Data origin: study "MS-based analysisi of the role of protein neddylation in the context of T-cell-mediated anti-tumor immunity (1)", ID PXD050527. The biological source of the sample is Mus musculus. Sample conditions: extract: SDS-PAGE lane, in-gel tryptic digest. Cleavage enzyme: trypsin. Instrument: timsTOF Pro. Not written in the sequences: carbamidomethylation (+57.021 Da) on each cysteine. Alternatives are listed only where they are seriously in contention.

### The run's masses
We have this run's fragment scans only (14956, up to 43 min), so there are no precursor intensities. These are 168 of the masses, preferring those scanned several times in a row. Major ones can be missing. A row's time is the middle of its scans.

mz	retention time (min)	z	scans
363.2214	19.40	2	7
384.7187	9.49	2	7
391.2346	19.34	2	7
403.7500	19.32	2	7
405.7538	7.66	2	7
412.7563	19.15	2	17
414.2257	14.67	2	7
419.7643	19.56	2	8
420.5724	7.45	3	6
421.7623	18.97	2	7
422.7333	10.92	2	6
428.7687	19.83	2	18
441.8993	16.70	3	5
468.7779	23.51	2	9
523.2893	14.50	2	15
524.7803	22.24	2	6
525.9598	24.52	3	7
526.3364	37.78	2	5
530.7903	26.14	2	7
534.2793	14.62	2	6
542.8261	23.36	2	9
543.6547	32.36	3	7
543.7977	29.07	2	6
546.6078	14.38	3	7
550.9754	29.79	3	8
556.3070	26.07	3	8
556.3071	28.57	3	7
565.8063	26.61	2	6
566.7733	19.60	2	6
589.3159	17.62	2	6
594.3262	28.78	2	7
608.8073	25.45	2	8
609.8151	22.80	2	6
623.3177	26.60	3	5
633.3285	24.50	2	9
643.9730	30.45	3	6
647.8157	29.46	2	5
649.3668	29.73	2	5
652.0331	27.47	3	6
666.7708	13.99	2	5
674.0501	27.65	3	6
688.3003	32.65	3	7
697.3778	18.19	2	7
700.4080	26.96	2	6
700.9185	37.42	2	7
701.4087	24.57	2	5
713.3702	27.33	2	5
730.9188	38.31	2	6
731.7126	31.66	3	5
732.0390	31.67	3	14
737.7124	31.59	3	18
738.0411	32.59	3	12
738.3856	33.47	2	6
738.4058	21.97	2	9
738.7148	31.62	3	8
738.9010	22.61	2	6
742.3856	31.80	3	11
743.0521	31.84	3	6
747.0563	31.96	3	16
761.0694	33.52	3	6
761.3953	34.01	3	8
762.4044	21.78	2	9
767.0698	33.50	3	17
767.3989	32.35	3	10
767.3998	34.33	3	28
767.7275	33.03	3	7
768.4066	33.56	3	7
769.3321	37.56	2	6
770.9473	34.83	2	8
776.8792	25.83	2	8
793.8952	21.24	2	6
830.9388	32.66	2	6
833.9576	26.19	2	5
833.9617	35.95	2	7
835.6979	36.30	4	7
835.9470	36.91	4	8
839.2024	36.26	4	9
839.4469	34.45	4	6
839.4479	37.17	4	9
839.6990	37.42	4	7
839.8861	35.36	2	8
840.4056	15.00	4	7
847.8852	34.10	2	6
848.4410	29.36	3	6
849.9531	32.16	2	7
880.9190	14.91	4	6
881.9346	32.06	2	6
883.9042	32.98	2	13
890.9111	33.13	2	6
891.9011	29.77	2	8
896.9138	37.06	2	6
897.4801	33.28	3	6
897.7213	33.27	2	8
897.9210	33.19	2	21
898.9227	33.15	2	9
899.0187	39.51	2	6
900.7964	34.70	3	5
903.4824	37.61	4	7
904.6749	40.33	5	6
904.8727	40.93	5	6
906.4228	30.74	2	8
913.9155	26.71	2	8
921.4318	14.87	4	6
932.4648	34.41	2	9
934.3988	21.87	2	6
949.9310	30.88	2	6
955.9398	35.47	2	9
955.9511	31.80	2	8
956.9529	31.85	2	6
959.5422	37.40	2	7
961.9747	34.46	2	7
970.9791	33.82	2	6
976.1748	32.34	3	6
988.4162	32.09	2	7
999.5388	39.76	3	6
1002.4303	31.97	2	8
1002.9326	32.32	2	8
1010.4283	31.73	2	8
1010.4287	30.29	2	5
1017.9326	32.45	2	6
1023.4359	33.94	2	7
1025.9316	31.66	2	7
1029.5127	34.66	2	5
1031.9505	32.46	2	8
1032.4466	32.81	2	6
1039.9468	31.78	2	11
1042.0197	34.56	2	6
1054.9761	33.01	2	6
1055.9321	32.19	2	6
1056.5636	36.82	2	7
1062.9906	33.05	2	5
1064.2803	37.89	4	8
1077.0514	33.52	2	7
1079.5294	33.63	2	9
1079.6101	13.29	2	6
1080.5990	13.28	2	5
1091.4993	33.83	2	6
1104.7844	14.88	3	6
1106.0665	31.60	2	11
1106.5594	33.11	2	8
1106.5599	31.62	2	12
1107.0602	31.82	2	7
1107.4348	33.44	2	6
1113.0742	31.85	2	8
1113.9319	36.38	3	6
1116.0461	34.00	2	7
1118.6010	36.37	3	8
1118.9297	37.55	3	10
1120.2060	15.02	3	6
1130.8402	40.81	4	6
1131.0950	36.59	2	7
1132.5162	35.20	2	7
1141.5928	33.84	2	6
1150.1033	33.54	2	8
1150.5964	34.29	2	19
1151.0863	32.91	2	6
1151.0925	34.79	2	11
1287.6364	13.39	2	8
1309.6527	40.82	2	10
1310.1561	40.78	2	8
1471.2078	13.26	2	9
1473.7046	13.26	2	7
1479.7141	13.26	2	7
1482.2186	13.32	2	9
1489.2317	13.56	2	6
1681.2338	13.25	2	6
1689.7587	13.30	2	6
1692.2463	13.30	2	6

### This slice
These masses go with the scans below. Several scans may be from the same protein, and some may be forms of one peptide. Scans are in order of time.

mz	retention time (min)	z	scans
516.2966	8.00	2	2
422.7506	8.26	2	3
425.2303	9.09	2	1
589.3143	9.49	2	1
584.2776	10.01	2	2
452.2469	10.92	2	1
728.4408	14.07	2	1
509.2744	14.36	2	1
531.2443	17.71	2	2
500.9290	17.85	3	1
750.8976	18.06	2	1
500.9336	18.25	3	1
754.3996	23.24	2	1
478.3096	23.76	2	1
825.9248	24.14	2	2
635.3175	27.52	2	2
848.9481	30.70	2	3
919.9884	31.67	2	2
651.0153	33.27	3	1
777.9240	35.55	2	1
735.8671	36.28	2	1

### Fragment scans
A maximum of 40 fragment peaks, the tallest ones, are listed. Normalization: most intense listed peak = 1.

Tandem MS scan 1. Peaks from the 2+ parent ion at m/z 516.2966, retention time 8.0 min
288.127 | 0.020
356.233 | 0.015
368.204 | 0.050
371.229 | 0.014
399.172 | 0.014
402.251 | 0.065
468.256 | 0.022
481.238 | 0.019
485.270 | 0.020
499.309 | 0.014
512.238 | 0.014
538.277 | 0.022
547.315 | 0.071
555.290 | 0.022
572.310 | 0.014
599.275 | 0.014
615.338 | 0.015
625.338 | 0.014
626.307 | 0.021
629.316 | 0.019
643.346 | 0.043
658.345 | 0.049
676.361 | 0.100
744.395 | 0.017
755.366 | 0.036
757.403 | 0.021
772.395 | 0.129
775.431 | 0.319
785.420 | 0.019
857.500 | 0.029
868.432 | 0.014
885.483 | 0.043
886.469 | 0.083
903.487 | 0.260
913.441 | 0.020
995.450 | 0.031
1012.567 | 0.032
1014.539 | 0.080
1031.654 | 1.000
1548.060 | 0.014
Best hit: KQVESAELK (prob. 0.99)
Protein: Mitotic spindle assembly checkpoint protein MAD1 (Mad1l1, Q9WTX8)
Annotation: 356.233 b(3); 371.229 y(3)-H2O; 468.256 b(4)-NH3; 485.270 b(4); 547.315 y(5); 555.290 b(5)-NH3; 572.310 b(5); 625.338 b(6)-H2O; 643.346 b(6); 658.345 y(6)-H2O; 676.361 y(6); 744.395 a(7); 755.366 b(7)-NH3; 757.403 y(7)-H2O; 772.395 b(7); 775.431 y(7); 868.432 b(8)-NH3; 885.483 b(8); 886.469 y(8)-NH3; 903.487 y(8)

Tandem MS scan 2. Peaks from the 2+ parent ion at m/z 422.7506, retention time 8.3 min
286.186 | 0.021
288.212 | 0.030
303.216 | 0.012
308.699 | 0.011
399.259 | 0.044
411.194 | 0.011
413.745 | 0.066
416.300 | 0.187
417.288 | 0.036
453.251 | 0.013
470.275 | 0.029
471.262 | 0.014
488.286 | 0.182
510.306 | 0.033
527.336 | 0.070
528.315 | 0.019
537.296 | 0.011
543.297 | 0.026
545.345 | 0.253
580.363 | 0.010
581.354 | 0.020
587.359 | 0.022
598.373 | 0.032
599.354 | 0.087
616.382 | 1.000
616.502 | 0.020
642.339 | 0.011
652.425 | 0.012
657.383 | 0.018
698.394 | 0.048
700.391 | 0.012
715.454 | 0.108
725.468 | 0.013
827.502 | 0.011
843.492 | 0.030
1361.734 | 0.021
Best hit: EVAELRK (prob. 0.99)
Protein: Mitotic spindle assembly checkpoint protein MAD1 (Mad1l1, Q9WTX8) (or a close relative)
Annotation: 286.186 y(2)-NH3; 303.216 y(2); 308.699 y(5) 2+; 411.194 b(4)-H2O; 413.745 prec-H2O 2+; 416.300 y(3); 470.275 int AELR; 527.336 y(4)-H2O; 528.315 y(4)-NH3; 545.345 y(4); 598.373 y(5)-H2O; 599.354 y(5)-NH3; 616.382 y(5); 698.394 b(6); 715.454 y(6)

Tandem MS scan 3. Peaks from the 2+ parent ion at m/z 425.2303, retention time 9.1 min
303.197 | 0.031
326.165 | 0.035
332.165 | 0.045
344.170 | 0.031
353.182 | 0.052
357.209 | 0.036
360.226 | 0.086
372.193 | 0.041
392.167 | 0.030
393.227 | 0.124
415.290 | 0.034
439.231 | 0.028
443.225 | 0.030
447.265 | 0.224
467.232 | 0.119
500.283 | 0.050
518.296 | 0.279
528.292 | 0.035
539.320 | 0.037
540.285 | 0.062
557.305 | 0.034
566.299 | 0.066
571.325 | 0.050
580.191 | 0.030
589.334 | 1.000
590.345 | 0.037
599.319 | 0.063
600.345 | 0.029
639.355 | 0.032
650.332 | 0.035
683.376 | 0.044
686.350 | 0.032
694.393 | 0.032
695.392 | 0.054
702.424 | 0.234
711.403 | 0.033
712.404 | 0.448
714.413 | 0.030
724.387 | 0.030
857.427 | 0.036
Best hit: M(+15.99)LAASGGVK (prob. 0.99)
Protein: Serine/threonine-protein kinase TBK1 (Tbk1, Q9WUN2)
Annotation: 332.165 b(3); 360.226 y(4); 500.283 y(6)-H2O; 518.296 y(6); 571.325 y(7)-H2O; 589.334 y(7); 702.424 y(8)

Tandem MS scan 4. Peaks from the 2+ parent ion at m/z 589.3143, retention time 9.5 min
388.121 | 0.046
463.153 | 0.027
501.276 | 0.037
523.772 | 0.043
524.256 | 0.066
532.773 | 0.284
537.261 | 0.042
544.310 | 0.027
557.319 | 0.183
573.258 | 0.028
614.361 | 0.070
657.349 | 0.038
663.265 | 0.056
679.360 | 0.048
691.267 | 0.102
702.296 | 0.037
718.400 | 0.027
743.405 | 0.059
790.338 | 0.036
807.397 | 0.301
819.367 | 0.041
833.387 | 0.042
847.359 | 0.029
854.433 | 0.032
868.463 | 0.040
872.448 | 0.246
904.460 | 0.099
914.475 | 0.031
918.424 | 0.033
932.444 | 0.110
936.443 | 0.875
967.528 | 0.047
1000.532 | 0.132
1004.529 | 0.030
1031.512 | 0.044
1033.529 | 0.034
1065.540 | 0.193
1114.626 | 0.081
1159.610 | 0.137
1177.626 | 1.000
Best hit: LKEEM(+15.99)EGVVK (prob. 0.99)
Protein: Serine/threonine-protein kinase TBK1 (Tbk1, Q9WUN2)
Annotation: 463.153 int EM(+15.99)EG; 523.772 y(9)-H2O 2+; 524.256 y(9)-NH3 2+; 532.773 y(9) 2+; 557.319 prec-CH4SO 2+; 807.397 y(7); 833.387 b(7); 872.448 y(8)-CH4SO; 918.424 y(8)-H2O; 932.444 b(8); 936.443 y(8); 1000.532 y(9)-CH4SO; 1031.512 b(9); 1177.626 prec

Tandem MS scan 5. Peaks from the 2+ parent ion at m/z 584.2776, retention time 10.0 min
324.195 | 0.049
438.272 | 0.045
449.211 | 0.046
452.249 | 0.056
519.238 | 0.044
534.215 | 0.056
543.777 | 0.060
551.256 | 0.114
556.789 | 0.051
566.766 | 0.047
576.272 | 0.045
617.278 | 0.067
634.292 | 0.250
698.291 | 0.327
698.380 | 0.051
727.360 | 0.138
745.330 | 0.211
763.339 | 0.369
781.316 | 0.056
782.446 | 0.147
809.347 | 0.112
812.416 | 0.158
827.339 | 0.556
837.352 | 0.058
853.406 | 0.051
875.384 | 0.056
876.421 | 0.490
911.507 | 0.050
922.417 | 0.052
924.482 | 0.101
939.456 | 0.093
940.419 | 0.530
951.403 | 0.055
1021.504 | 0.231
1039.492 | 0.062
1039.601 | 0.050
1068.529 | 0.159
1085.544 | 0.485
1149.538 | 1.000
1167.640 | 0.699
Best hit: QVLEM(+15.99)QM(+15.99)EK (prob. 0.99)
Protein: Mitotic spindle assembly checkpoint protein MAD1 (Mad1l1, Q9WTX8)
Annotation: 324.195 b(3)-NH3; 452.249 b(4)-H2O; 551.256 y(4); 634.292 y(5)-CH4SO; 698.291 y(5); 727.360 b(6)-H2O; 763.339 y(6)-CH4SO; 827.339 y(6); 875.384 b(7)-NH3; 876.421 y(7)-CH4SO; 922.417 y(7)-H2O; 940.419 y(7); 1039.492 y(8)

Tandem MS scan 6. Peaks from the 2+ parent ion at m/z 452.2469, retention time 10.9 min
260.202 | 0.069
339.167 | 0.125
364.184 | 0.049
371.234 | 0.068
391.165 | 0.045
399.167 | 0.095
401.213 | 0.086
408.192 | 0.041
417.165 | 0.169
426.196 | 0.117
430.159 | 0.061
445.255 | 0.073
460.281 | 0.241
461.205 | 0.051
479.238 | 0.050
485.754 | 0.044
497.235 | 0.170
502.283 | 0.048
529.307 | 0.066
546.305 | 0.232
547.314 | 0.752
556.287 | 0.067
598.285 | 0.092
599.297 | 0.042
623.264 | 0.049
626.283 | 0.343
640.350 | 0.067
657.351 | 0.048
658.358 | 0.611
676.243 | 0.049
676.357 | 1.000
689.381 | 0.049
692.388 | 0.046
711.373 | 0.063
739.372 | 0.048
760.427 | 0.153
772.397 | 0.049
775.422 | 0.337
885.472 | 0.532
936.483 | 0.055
Relative to scan 1, this peptide measures about 128.10 Da lighter. Shared peaks include that scan's y(5), y(6) and y(7).
Best hit: QVESAELK (prob. 0.99)
Protein: Mitotic spindle assembly checkpoint protein MAD1 (Mad1l1, Q9WTX8)
Annotation: 260.202 y(2); 339.167 b(3)-H2O; 371.234 y(3)-H2O; 417.165 int ESAE; 460.281 y(4); 497.235 b(5)-H2O; 529.307 y(5)-H2O; 547.314 y(5); 626.283 b(6)-H2O; 676.357 y(6); 739.372 b(7)-H2O; 775.422 y(7)

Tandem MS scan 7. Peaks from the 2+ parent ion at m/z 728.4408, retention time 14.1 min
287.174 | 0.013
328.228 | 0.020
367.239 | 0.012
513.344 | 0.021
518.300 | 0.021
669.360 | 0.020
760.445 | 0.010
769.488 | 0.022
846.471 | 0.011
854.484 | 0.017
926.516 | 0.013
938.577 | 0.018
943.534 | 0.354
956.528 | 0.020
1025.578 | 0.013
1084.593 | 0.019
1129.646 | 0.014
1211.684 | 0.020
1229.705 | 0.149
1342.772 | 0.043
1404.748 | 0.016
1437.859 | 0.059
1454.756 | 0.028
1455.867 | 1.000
Best hit: IITGKPSGAISGVQK (prob. 0.90)
Protein: Serine/threonine-protein kinase TBK1 (Tbk1, Q9WUN2)
Annotation: 287.174 int TGK; 328.228 b(3); 367.239 b(4)-H2O; 513.344 b(5); 518.300 y(5); 846.471 y(9); 926.516 y(10)-NH3; 938.577 b(10); 943.534 y(10); 1211.684 y(13)-H2O; 1229.705 y(13); 1342.772 y(14); 1455.867 prec

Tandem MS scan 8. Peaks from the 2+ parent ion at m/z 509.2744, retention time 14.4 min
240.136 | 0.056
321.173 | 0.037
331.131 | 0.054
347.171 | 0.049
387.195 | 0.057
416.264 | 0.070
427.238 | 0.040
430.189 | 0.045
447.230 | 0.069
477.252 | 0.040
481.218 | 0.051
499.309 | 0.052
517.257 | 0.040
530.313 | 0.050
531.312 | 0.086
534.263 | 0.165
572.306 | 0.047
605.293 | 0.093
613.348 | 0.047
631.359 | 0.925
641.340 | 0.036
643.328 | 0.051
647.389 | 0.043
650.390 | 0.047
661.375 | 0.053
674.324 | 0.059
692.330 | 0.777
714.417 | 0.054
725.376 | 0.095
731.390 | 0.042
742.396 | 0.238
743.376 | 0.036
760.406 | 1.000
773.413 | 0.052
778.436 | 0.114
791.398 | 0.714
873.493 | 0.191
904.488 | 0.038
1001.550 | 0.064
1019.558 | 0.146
Best hit: GSLETNQLR (prob. 0.99)
Protein: Rap guanine nucleotide exchange factor (GEF) 6 (Rapgef6, Q5NCJ1)
Annotation: 240.136 b(3)-H2O; 387.195 b(4); 416.264 y(3); 530.313 y(4); 613.348 y(5)-H2O; 631.359 y(5); 742.396 y(6)-H2O; 743.376 y(6)-NH3; 760.406 y(6); 873.493 y(7)

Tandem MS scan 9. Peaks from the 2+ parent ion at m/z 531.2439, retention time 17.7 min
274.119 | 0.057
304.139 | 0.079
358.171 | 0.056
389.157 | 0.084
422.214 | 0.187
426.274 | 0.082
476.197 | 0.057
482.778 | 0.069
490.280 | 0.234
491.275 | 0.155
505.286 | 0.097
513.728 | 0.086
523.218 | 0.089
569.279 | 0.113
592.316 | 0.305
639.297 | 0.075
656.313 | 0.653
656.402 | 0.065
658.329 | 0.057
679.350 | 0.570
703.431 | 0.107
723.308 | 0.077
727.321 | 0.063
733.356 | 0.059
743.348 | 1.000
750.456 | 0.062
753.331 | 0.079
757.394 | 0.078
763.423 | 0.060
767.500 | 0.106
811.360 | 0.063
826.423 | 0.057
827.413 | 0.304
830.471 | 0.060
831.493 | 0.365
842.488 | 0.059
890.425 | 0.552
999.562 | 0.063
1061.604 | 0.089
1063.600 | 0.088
Best hit: GNFSSFM(+15.99)QK (prob. 0.99)
Protein: Glutamine--fructose-6-phosphate aminotransferase [isomerizing] 1 (Gfpt1, P47856)
Annotation: 389.157 b(4)-NH3; 422.214 y(3); 505.286 y(4)-CH4SO; 569.279 y(4); 592.316 y(5)-CH4SO; 639.297 y(5)-NH3; 656.313 y(5); 679.350 y(6)-CH4SO; 743.348 y(6); 826.423 y(7)-CH4SO; 890.425 y(7)

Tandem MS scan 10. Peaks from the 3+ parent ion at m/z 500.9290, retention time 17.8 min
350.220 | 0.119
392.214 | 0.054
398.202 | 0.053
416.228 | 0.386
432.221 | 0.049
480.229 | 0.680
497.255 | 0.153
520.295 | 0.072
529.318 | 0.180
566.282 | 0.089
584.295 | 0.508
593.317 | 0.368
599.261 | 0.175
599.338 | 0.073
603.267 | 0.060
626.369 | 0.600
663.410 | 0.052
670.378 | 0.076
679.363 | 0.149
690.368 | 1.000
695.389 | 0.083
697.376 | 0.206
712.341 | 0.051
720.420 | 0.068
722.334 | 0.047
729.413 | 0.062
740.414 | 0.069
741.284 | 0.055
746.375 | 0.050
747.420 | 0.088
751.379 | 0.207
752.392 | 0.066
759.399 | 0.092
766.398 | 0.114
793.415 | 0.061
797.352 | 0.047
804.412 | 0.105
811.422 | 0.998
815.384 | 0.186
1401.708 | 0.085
Best hit: VLHM(+15.99)SLNPISM(+15.99)AR (prob. 0.99)
Protein: Mitotic spindle assembly checkpoint protein MAD1 (Mad1l1, Q9WTX8)
Annotation: 350.220 b(3); 416.228 y(4)-CH4SO; 480.229 y(4); 497.255 b(4); 520.295 b(5)-CH4SO; 529.318 y(5)-CH4SO; 566.282 b(5)-H2O; 584.295 b(5); 593.317 y(5); 626.369 y(6)-CH4SO; 679.363 b(6)-H2O; 690.368 y(6); 697.376 b(6); 740.414 y(7)-CH4SO; 747.420 b(7)-CH4SO; 793.415 b(7)-H2O; 804.412 y(7); 811.422 b(7); 1401.708 y(12)

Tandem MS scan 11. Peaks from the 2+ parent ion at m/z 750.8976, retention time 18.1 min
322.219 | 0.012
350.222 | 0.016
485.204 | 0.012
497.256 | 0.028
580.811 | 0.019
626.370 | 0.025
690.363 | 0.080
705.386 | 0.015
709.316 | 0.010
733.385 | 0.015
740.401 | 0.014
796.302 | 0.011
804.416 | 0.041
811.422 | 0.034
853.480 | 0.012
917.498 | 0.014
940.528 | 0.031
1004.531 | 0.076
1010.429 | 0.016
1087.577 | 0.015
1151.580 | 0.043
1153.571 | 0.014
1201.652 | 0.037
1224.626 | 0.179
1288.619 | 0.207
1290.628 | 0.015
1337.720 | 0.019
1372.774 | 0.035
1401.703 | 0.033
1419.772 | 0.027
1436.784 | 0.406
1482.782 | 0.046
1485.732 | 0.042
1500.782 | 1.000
The same neutral mass as scan 10, in a different charge state and at about the same time. Shared peaks include scan 10's b(3), b(4), b(7), y(6), y(7) and y(12).
Best hit: VLHM(+15.99)SLNPISM(+15.99)AR (prob. 0.99)
Protein: Mitotic spindle assembly checkpoint protein MAD1 (Mad1l1, Q9WTX8)
Annotation: 322.219 a(3); 350.222 b(3); 497.256 b(4); 626.370 y(6)-CH4SO; 690.363 y(6); 804.416 y(7); 811.422 b(7); 917.498 y(8); 940.528 y(9)-CH4SO; 1004.531 y(9); 1151.580 y(10); 1224.626 y(11)-CH4SO; 1288.619 y(11); 1337.720 y(12)-CH4SO; 1401.703 y(12); 1500.782 prec

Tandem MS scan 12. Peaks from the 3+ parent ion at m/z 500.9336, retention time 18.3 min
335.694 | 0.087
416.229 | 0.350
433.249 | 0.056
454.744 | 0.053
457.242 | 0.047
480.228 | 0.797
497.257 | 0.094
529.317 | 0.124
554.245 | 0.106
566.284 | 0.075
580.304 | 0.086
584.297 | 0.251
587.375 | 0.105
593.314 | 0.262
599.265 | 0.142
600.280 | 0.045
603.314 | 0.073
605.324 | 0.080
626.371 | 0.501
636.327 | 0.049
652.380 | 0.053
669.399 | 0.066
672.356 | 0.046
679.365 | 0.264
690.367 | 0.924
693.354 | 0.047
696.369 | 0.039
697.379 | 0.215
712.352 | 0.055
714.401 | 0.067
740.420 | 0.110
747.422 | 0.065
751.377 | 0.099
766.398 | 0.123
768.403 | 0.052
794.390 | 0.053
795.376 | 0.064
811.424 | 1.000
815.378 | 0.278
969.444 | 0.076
The same neutral mass as scan 11, at another charge and at about the same time. Shared peaks include scan 11's b(4), b(7) and y(6).
Best hit: VLHM(+15.99)SLNPISM(+15.99)AR (prob. 0.99)
Protein: Mitotic spindle assembly checkpoint protein MAD1 (Mad1l1, Q9WTX8)
Annotation: 416.229 y(4)-CH4SO; 454.744 b(8) 2+; 480.228 y(4); 497.257 b(4); 529.317 y(5)-CH4SO; 566.284 b(5)-H2O; 584.297 b(5); 593.314 y(5); 626.371 y(6)-CH4SO; 672.356 y(6)-H2O; 679.365 b(6)-H2O; 690.367 y(6); 697.379 b(6); 747.422 b(7)-CH4SO; 794.390 b(7)-NH3; 811.424 b(7)

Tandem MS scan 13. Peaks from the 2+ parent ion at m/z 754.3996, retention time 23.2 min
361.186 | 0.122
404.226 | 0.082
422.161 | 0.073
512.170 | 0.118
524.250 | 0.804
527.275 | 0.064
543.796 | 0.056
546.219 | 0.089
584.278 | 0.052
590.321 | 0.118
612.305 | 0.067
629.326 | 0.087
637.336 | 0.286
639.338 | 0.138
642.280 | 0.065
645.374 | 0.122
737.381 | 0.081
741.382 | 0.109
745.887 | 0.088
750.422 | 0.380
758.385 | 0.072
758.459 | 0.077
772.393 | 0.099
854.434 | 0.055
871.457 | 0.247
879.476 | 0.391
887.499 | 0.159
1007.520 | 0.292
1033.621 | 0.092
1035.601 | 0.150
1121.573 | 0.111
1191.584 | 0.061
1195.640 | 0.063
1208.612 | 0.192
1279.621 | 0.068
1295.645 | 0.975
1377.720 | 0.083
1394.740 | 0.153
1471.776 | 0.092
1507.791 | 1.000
Best hit: IVSSNQELIYEGR (prob. 0.99)
Protein: Serine/threonine-protein kinase TBK1 (Tbk1, Q9WUN2)
Annotation: 361.186 y(3); 524.250 y(4); 612.305 b(6)-NH3; 629.326 b(6); 637.336 y(5); 745.887 prec-NH3 2+; 750.422 y(6); 758.385 b(7); 854.434 b(8)-NH3; 871.457 b(8); 879.476 y(7); 1007.520 y(8); 1121.573 y(9); 1191.584 y(10)-NH3; 1208.612 y(10); 1295.645 y(11); 1507.791 prec

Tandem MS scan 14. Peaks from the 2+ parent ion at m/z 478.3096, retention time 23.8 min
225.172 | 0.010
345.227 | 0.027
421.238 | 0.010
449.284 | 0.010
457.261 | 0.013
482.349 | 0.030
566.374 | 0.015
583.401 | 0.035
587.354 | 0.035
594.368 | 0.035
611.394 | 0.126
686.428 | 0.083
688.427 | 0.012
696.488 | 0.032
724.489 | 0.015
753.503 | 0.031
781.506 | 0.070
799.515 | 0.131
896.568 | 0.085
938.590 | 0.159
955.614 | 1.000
Best hit: RLVLELGR (prob. 0.99)
Protein: Serine/threonine-protein kinase TBK1 (Tbk1, Q9WUN2)
Annotation: 345.227 y(3); 482.349 b(4); 583.401 a(5); 587.354 y(5); 594.368 b(5)-NH3; 611.394 b(5); 686.428 y(6); 696.488 a(6); 724.489 b(6); 753.503 a(7); 781.506 b(7); 799.515 y(7); 955.614 prec

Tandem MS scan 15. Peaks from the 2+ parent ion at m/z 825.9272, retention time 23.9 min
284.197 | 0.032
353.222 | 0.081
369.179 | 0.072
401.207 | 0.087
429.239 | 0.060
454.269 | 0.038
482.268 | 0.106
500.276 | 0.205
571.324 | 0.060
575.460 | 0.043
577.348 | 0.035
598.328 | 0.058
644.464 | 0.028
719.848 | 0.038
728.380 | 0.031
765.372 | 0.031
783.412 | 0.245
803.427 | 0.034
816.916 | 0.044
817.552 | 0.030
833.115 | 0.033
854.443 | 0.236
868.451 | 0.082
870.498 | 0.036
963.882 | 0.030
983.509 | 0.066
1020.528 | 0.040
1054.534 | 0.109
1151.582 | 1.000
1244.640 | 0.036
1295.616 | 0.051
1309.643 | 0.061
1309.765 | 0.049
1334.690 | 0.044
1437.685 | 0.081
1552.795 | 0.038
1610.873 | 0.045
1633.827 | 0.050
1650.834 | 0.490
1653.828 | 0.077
Best hit: VLESAPAEAPDGLEPR (prob. 0.99)
Protein: Rap guanine nucleotide exchange factor (GEF) 6 (Rapgef6, Q5NCJ1)
Annotation: 369.179 int APAE; 401.207 int LESA; 429.239 b(4); 482.268 b(5)-H2O; 500.276 b(5); 571.324 y(5); 719.848 y(14) 2+; 783.412 y(7); 816.916 prec-H2O 2+; 854.443 y(8); 868.451 b(9); 1054.534 y(10); 1151.582 y(11); 1309.643 y(13)

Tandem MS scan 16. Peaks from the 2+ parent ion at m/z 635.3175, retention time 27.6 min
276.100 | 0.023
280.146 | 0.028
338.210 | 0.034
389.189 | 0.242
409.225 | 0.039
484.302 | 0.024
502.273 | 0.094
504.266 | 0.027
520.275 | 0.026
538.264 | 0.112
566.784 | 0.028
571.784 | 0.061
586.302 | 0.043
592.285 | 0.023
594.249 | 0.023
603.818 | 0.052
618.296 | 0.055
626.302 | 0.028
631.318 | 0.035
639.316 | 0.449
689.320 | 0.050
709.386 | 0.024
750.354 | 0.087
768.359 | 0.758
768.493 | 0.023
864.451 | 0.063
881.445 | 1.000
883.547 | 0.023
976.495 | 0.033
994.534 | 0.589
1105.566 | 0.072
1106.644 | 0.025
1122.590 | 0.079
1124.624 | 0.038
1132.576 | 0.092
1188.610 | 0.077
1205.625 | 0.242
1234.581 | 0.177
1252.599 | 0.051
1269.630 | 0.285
Best hit: M(+15.99)QLLETEFSR (prob. 0.99)
Protein: Mitotic spindle assembly checkpoint protein MAD1 (Mad1l1, Q9WTX8)
Annotation: 389.189 b(3); 409.225 y(3); 502.273 b(4); 538.264 y(4); 631.318 b(5); 639.316 y(5); 750.354 y(6)-H2O; 768.359 y(6); 881.445 y(7); 994.534 y(8); 1105.566 y(9)-NH3; 1122.590 y(9); 1269.630 prec

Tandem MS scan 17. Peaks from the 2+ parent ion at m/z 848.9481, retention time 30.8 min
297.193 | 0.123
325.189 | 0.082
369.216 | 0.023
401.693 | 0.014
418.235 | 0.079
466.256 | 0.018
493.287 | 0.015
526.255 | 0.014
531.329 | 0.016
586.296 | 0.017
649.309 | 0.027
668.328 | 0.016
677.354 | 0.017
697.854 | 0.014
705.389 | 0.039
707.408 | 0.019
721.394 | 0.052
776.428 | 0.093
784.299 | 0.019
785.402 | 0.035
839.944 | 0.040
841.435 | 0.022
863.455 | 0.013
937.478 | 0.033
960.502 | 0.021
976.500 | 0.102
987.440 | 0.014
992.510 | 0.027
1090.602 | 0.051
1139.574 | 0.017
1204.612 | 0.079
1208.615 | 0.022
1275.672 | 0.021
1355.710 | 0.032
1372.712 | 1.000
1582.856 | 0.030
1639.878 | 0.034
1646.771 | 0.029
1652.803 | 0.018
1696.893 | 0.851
Best hit: GGPIPADLEAASSLPSSK (prob. 0.90)
Protein: Mitotic spindle assembly checkpoint protein MAD1 (Mad1l1, Q9WTX8)
Annotation: 297.193 a(4); 325.189 b(4); 418.235 y(4); 493.287 b(6); 526.255 int PADLE; 531.329 y(5); 705.389 y(7); 721.394 b(8); 776.428 y(8); 839.944 prec-H2O 2+; 976.500 y(10); 992.510 b(11); 1204.612 y(12); 1275.672 y(13); 1355.710 y(14)-NH3; 1372.712 y(14); 1582.856 y(16); 1639.878 y(17); 1696.893 prec

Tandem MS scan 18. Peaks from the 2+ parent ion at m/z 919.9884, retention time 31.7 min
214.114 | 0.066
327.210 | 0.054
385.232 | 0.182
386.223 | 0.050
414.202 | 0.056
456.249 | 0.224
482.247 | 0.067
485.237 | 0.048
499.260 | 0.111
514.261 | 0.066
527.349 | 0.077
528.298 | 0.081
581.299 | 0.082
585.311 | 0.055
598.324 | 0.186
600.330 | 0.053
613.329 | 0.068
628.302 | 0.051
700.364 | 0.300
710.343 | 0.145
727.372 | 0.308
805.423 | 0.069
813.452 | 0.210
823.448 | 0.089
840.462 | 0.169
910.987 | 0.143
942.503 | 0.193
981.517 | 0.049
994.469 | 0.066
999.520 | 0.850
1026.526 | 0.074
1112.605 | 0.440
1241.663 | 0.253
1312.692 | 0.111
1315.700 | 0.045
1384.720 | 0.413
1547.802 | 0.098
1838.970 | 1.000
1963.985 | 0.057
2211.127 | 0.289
Best hit: VNLEAAELGEISDIHTK (prob. 0.99)
Protein: Serine/threonine-protein kinase TBK1 (Tbk1, Q9WUN2)
Annotation: 327.210 b(3); 456.249 b(4); 581.299 b(6)-NH3; 598.324 b(6); 613.329 y(5); 700.364 y(6); 710.343 b(7)-NH3; 727.372 b(7); 813.452 y(7); 840.462 b(8); 910.987 prec-H2O 2+; 942.503 y(8); 981.517 y(9)-H2O; 999.520 y(9); 1026.526 b(10); 1112.605 y(10); 1241.663 y(11); 1312.692 y(12); 1838.970 prec

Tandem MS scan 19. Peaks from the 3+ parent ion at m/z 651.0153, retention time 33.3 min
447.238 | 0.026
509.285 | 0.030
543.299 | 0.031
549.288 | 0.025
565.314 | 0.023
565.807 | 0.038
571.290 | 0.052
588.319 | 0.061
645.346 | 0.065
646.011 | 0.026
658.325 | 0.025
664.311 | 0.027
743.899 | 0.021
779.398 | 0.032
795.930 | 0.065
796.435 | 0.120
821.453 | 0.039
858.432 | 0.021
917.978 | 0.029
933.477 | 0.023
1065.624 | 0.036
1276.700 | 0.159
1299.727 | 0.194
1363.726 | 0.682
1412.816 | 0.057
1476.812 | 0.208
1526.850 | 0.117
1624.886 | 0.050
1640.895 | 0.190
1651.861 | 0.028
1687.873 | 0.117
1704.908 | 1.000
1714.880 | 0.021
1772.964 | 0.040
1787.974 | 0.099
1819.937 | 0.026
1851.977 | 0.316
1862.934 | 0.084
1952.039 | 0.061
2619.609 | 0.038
Best hit: VFNNISFLRPVDVQM(+15.99)R (prob. 0.99)
Protein: Serine/threonine-protein kinase TBK1 (Tbk1, Q9WUN2)
Annotation: 549.288 y(4); 565.314 y(9) 2+; 571.290 b(5)-NH3; 588.319 b(5); 645.346 prec-NH3 3+; 658.325 b(6)-NH3; 664.311 y(5); 795.930 y(13) 2+; 796.435 y(7)-CH4SO; 917.978 y(15)-NH3 2+; 1065.624 y(9)-CH4SO; 1276.700 y(10); 1299.727 y(11)-CH4SO; 1363.726 y(11); 1412.816 y(12)-CH4SO; 1476.812 y(12); 1526.850 y(13)-CH4SO; 1640.895 y(14)-CH4SO; 1687.873 y(14)-NH3; 1704.908 y(14); 1787.974 y(15)-CH4SO; 1851.977 y(15)

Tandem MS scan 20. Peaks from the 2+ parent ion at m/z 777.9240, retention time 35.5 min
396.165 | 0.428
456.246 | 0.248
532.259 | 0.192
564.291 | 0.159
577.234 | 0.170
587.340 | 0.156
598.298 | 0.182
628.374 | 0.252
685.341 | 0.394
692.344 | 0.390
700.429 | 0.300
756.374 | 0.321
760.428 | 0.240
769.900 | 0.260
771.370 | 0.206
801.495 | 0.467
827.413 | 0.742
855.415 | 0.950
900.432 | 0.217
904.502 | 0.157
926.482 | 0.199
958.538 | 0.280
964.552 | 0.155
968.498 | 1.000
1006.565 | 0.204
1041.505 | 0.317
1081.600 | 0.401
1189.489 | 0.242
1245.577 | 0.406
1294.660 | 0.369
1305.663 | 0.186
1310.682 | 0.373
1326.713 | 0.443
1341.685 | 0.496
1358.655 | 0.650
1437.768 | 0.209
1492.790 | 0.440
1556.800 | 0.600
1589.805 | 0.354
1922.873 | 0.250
Best hit: TASTLLLYQELM(+15.99)R (prob. 0.90)
Protein: Serine/threonine-protein kinase TBK1 (Tbk1, Q9WUN2)
Annotation: 456.246 b(5)-H2O; 564.291 y(4); 587.340 b(6); 692.344 y(5); 700.429 b(7); 855.415 y(6); 904.502 y(7)-CH4SO; 968.498 y(7); 1081.600 y(8)

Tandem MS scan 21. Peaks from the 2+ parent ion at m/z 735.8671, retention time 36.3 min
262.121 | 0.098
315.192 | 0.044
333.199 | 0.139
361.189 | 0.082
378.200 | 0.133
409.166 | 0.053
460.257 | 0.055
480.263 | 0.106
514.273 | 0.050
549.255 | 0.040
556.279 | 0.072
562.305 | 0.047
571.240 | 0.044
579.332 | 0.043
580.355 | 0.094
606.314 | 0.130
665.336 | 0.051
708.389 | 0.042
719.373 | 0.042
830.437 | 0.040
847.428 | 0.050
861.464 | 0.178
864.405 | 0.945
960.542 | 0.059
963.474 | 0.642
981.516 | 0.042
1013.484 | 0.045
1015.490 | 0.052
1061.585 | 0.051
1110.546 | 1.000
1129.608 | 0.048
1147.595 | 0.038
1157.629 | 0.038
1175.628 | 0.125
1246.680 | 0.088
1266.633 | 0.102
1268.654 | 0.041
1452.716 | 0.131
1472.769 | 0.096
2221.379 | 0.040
Best hit: GFGVFVEEVESGSK (prob. 0.99)
Protein: Rap guanine nucleotide exchange factor (GEF) 6 (Rapgef6, Q5NCJ1)
Annotation: 262.121 b(3); 361.189 b(4); 378.200 y(4); 606.314 y(6); 864.405 y(8); 963.474 y(9); 1110.546 y(10); 1266.633 y(12)

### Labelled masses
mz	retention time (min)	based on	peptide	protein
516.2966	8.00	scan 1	KQVESAELK	Mad1l1
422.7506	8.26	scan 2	EVAELRK	Mad1l1 (or a close relative)
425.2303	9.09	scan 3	M(+15.99)LAASGGVK	Tbk1
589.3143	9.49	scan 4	LKEEM(+15.99)EGVVK	Tbk1
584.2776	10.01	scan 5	QVLEM(+15.99)QM(+15.99)EK	Mad1l1
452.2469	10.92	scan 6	QVESAELK	Mad1l1
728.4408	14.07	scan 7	IITGKPSGAISGVQK	Tbk1
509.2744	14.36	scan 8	GSLETNQLR	Rapgef6
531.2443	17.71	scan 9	GNFSSFM(+15.99)QK	Gfpt1
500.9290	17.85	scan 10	VLHM(+15.99)SLNPISM(+15.99)AR	Mad1l1
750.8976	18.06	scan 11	VLHM(+15.99)SLNPISM(+15.99)AR	Mad1l1
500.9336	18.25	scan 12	VLHM(+15.99)SLNPISM(+15.99)AR	Mad1l1
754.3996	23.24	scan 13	IVSSNQELIYEGR	Tbk1
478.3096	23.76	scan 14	RLVLELGR	Tbk1
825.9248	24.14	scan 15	VLESAPAEAPDGLEPR	Rapgef6
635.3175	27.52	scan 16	M(+15.99)QLLETEFSR	Mad1l1
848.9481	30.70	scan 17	GGPIPADLEAASSLPSSK	Mad1l1
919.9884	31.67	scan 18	VNLEAAELGEISDIHTK	Tbk1
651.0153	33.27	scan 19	VFNNISFLRPVDVQM(+15.99)R	Tbk1
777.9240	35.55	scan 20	TASTLLLYQELM(+15.99)R	Tbk1
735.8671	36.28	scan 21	GFGVFVEEVESGSK	Rapgef6

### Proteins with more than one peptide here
- Scans 1, 2, 5, 6, 10, 11, 12, 16 and 17: 7 peptides of Mitotic spindle assembly checkpoint protein MAD1 (Mad1l1, Q9WTX8). These scans cover residues 520-528, 542-554, 581-613 and 674-683 of its 717 residues. 1 of the peptides could also come from a close relative.
- Scans 3, 4, 7, 13, 14, 18, 19 and 20: 8 peptides of Serine/threonine-protein kinase TBK1 (Tbk1, Q9WUN2). These scans cover residues 39-54, 237-251, 345-365, 428-440, 488-504, 662-670 and 693-702 of its 729 residues.
- Scans 8, 15 and 21: 3 peptides of Rap guanine nucleotide exchange factor (GEF) 6 (Rapgef6, Q5NCJ1). These scans cover residues 553-566, 1434-1442 and 1466-1481 of its 1609 residues.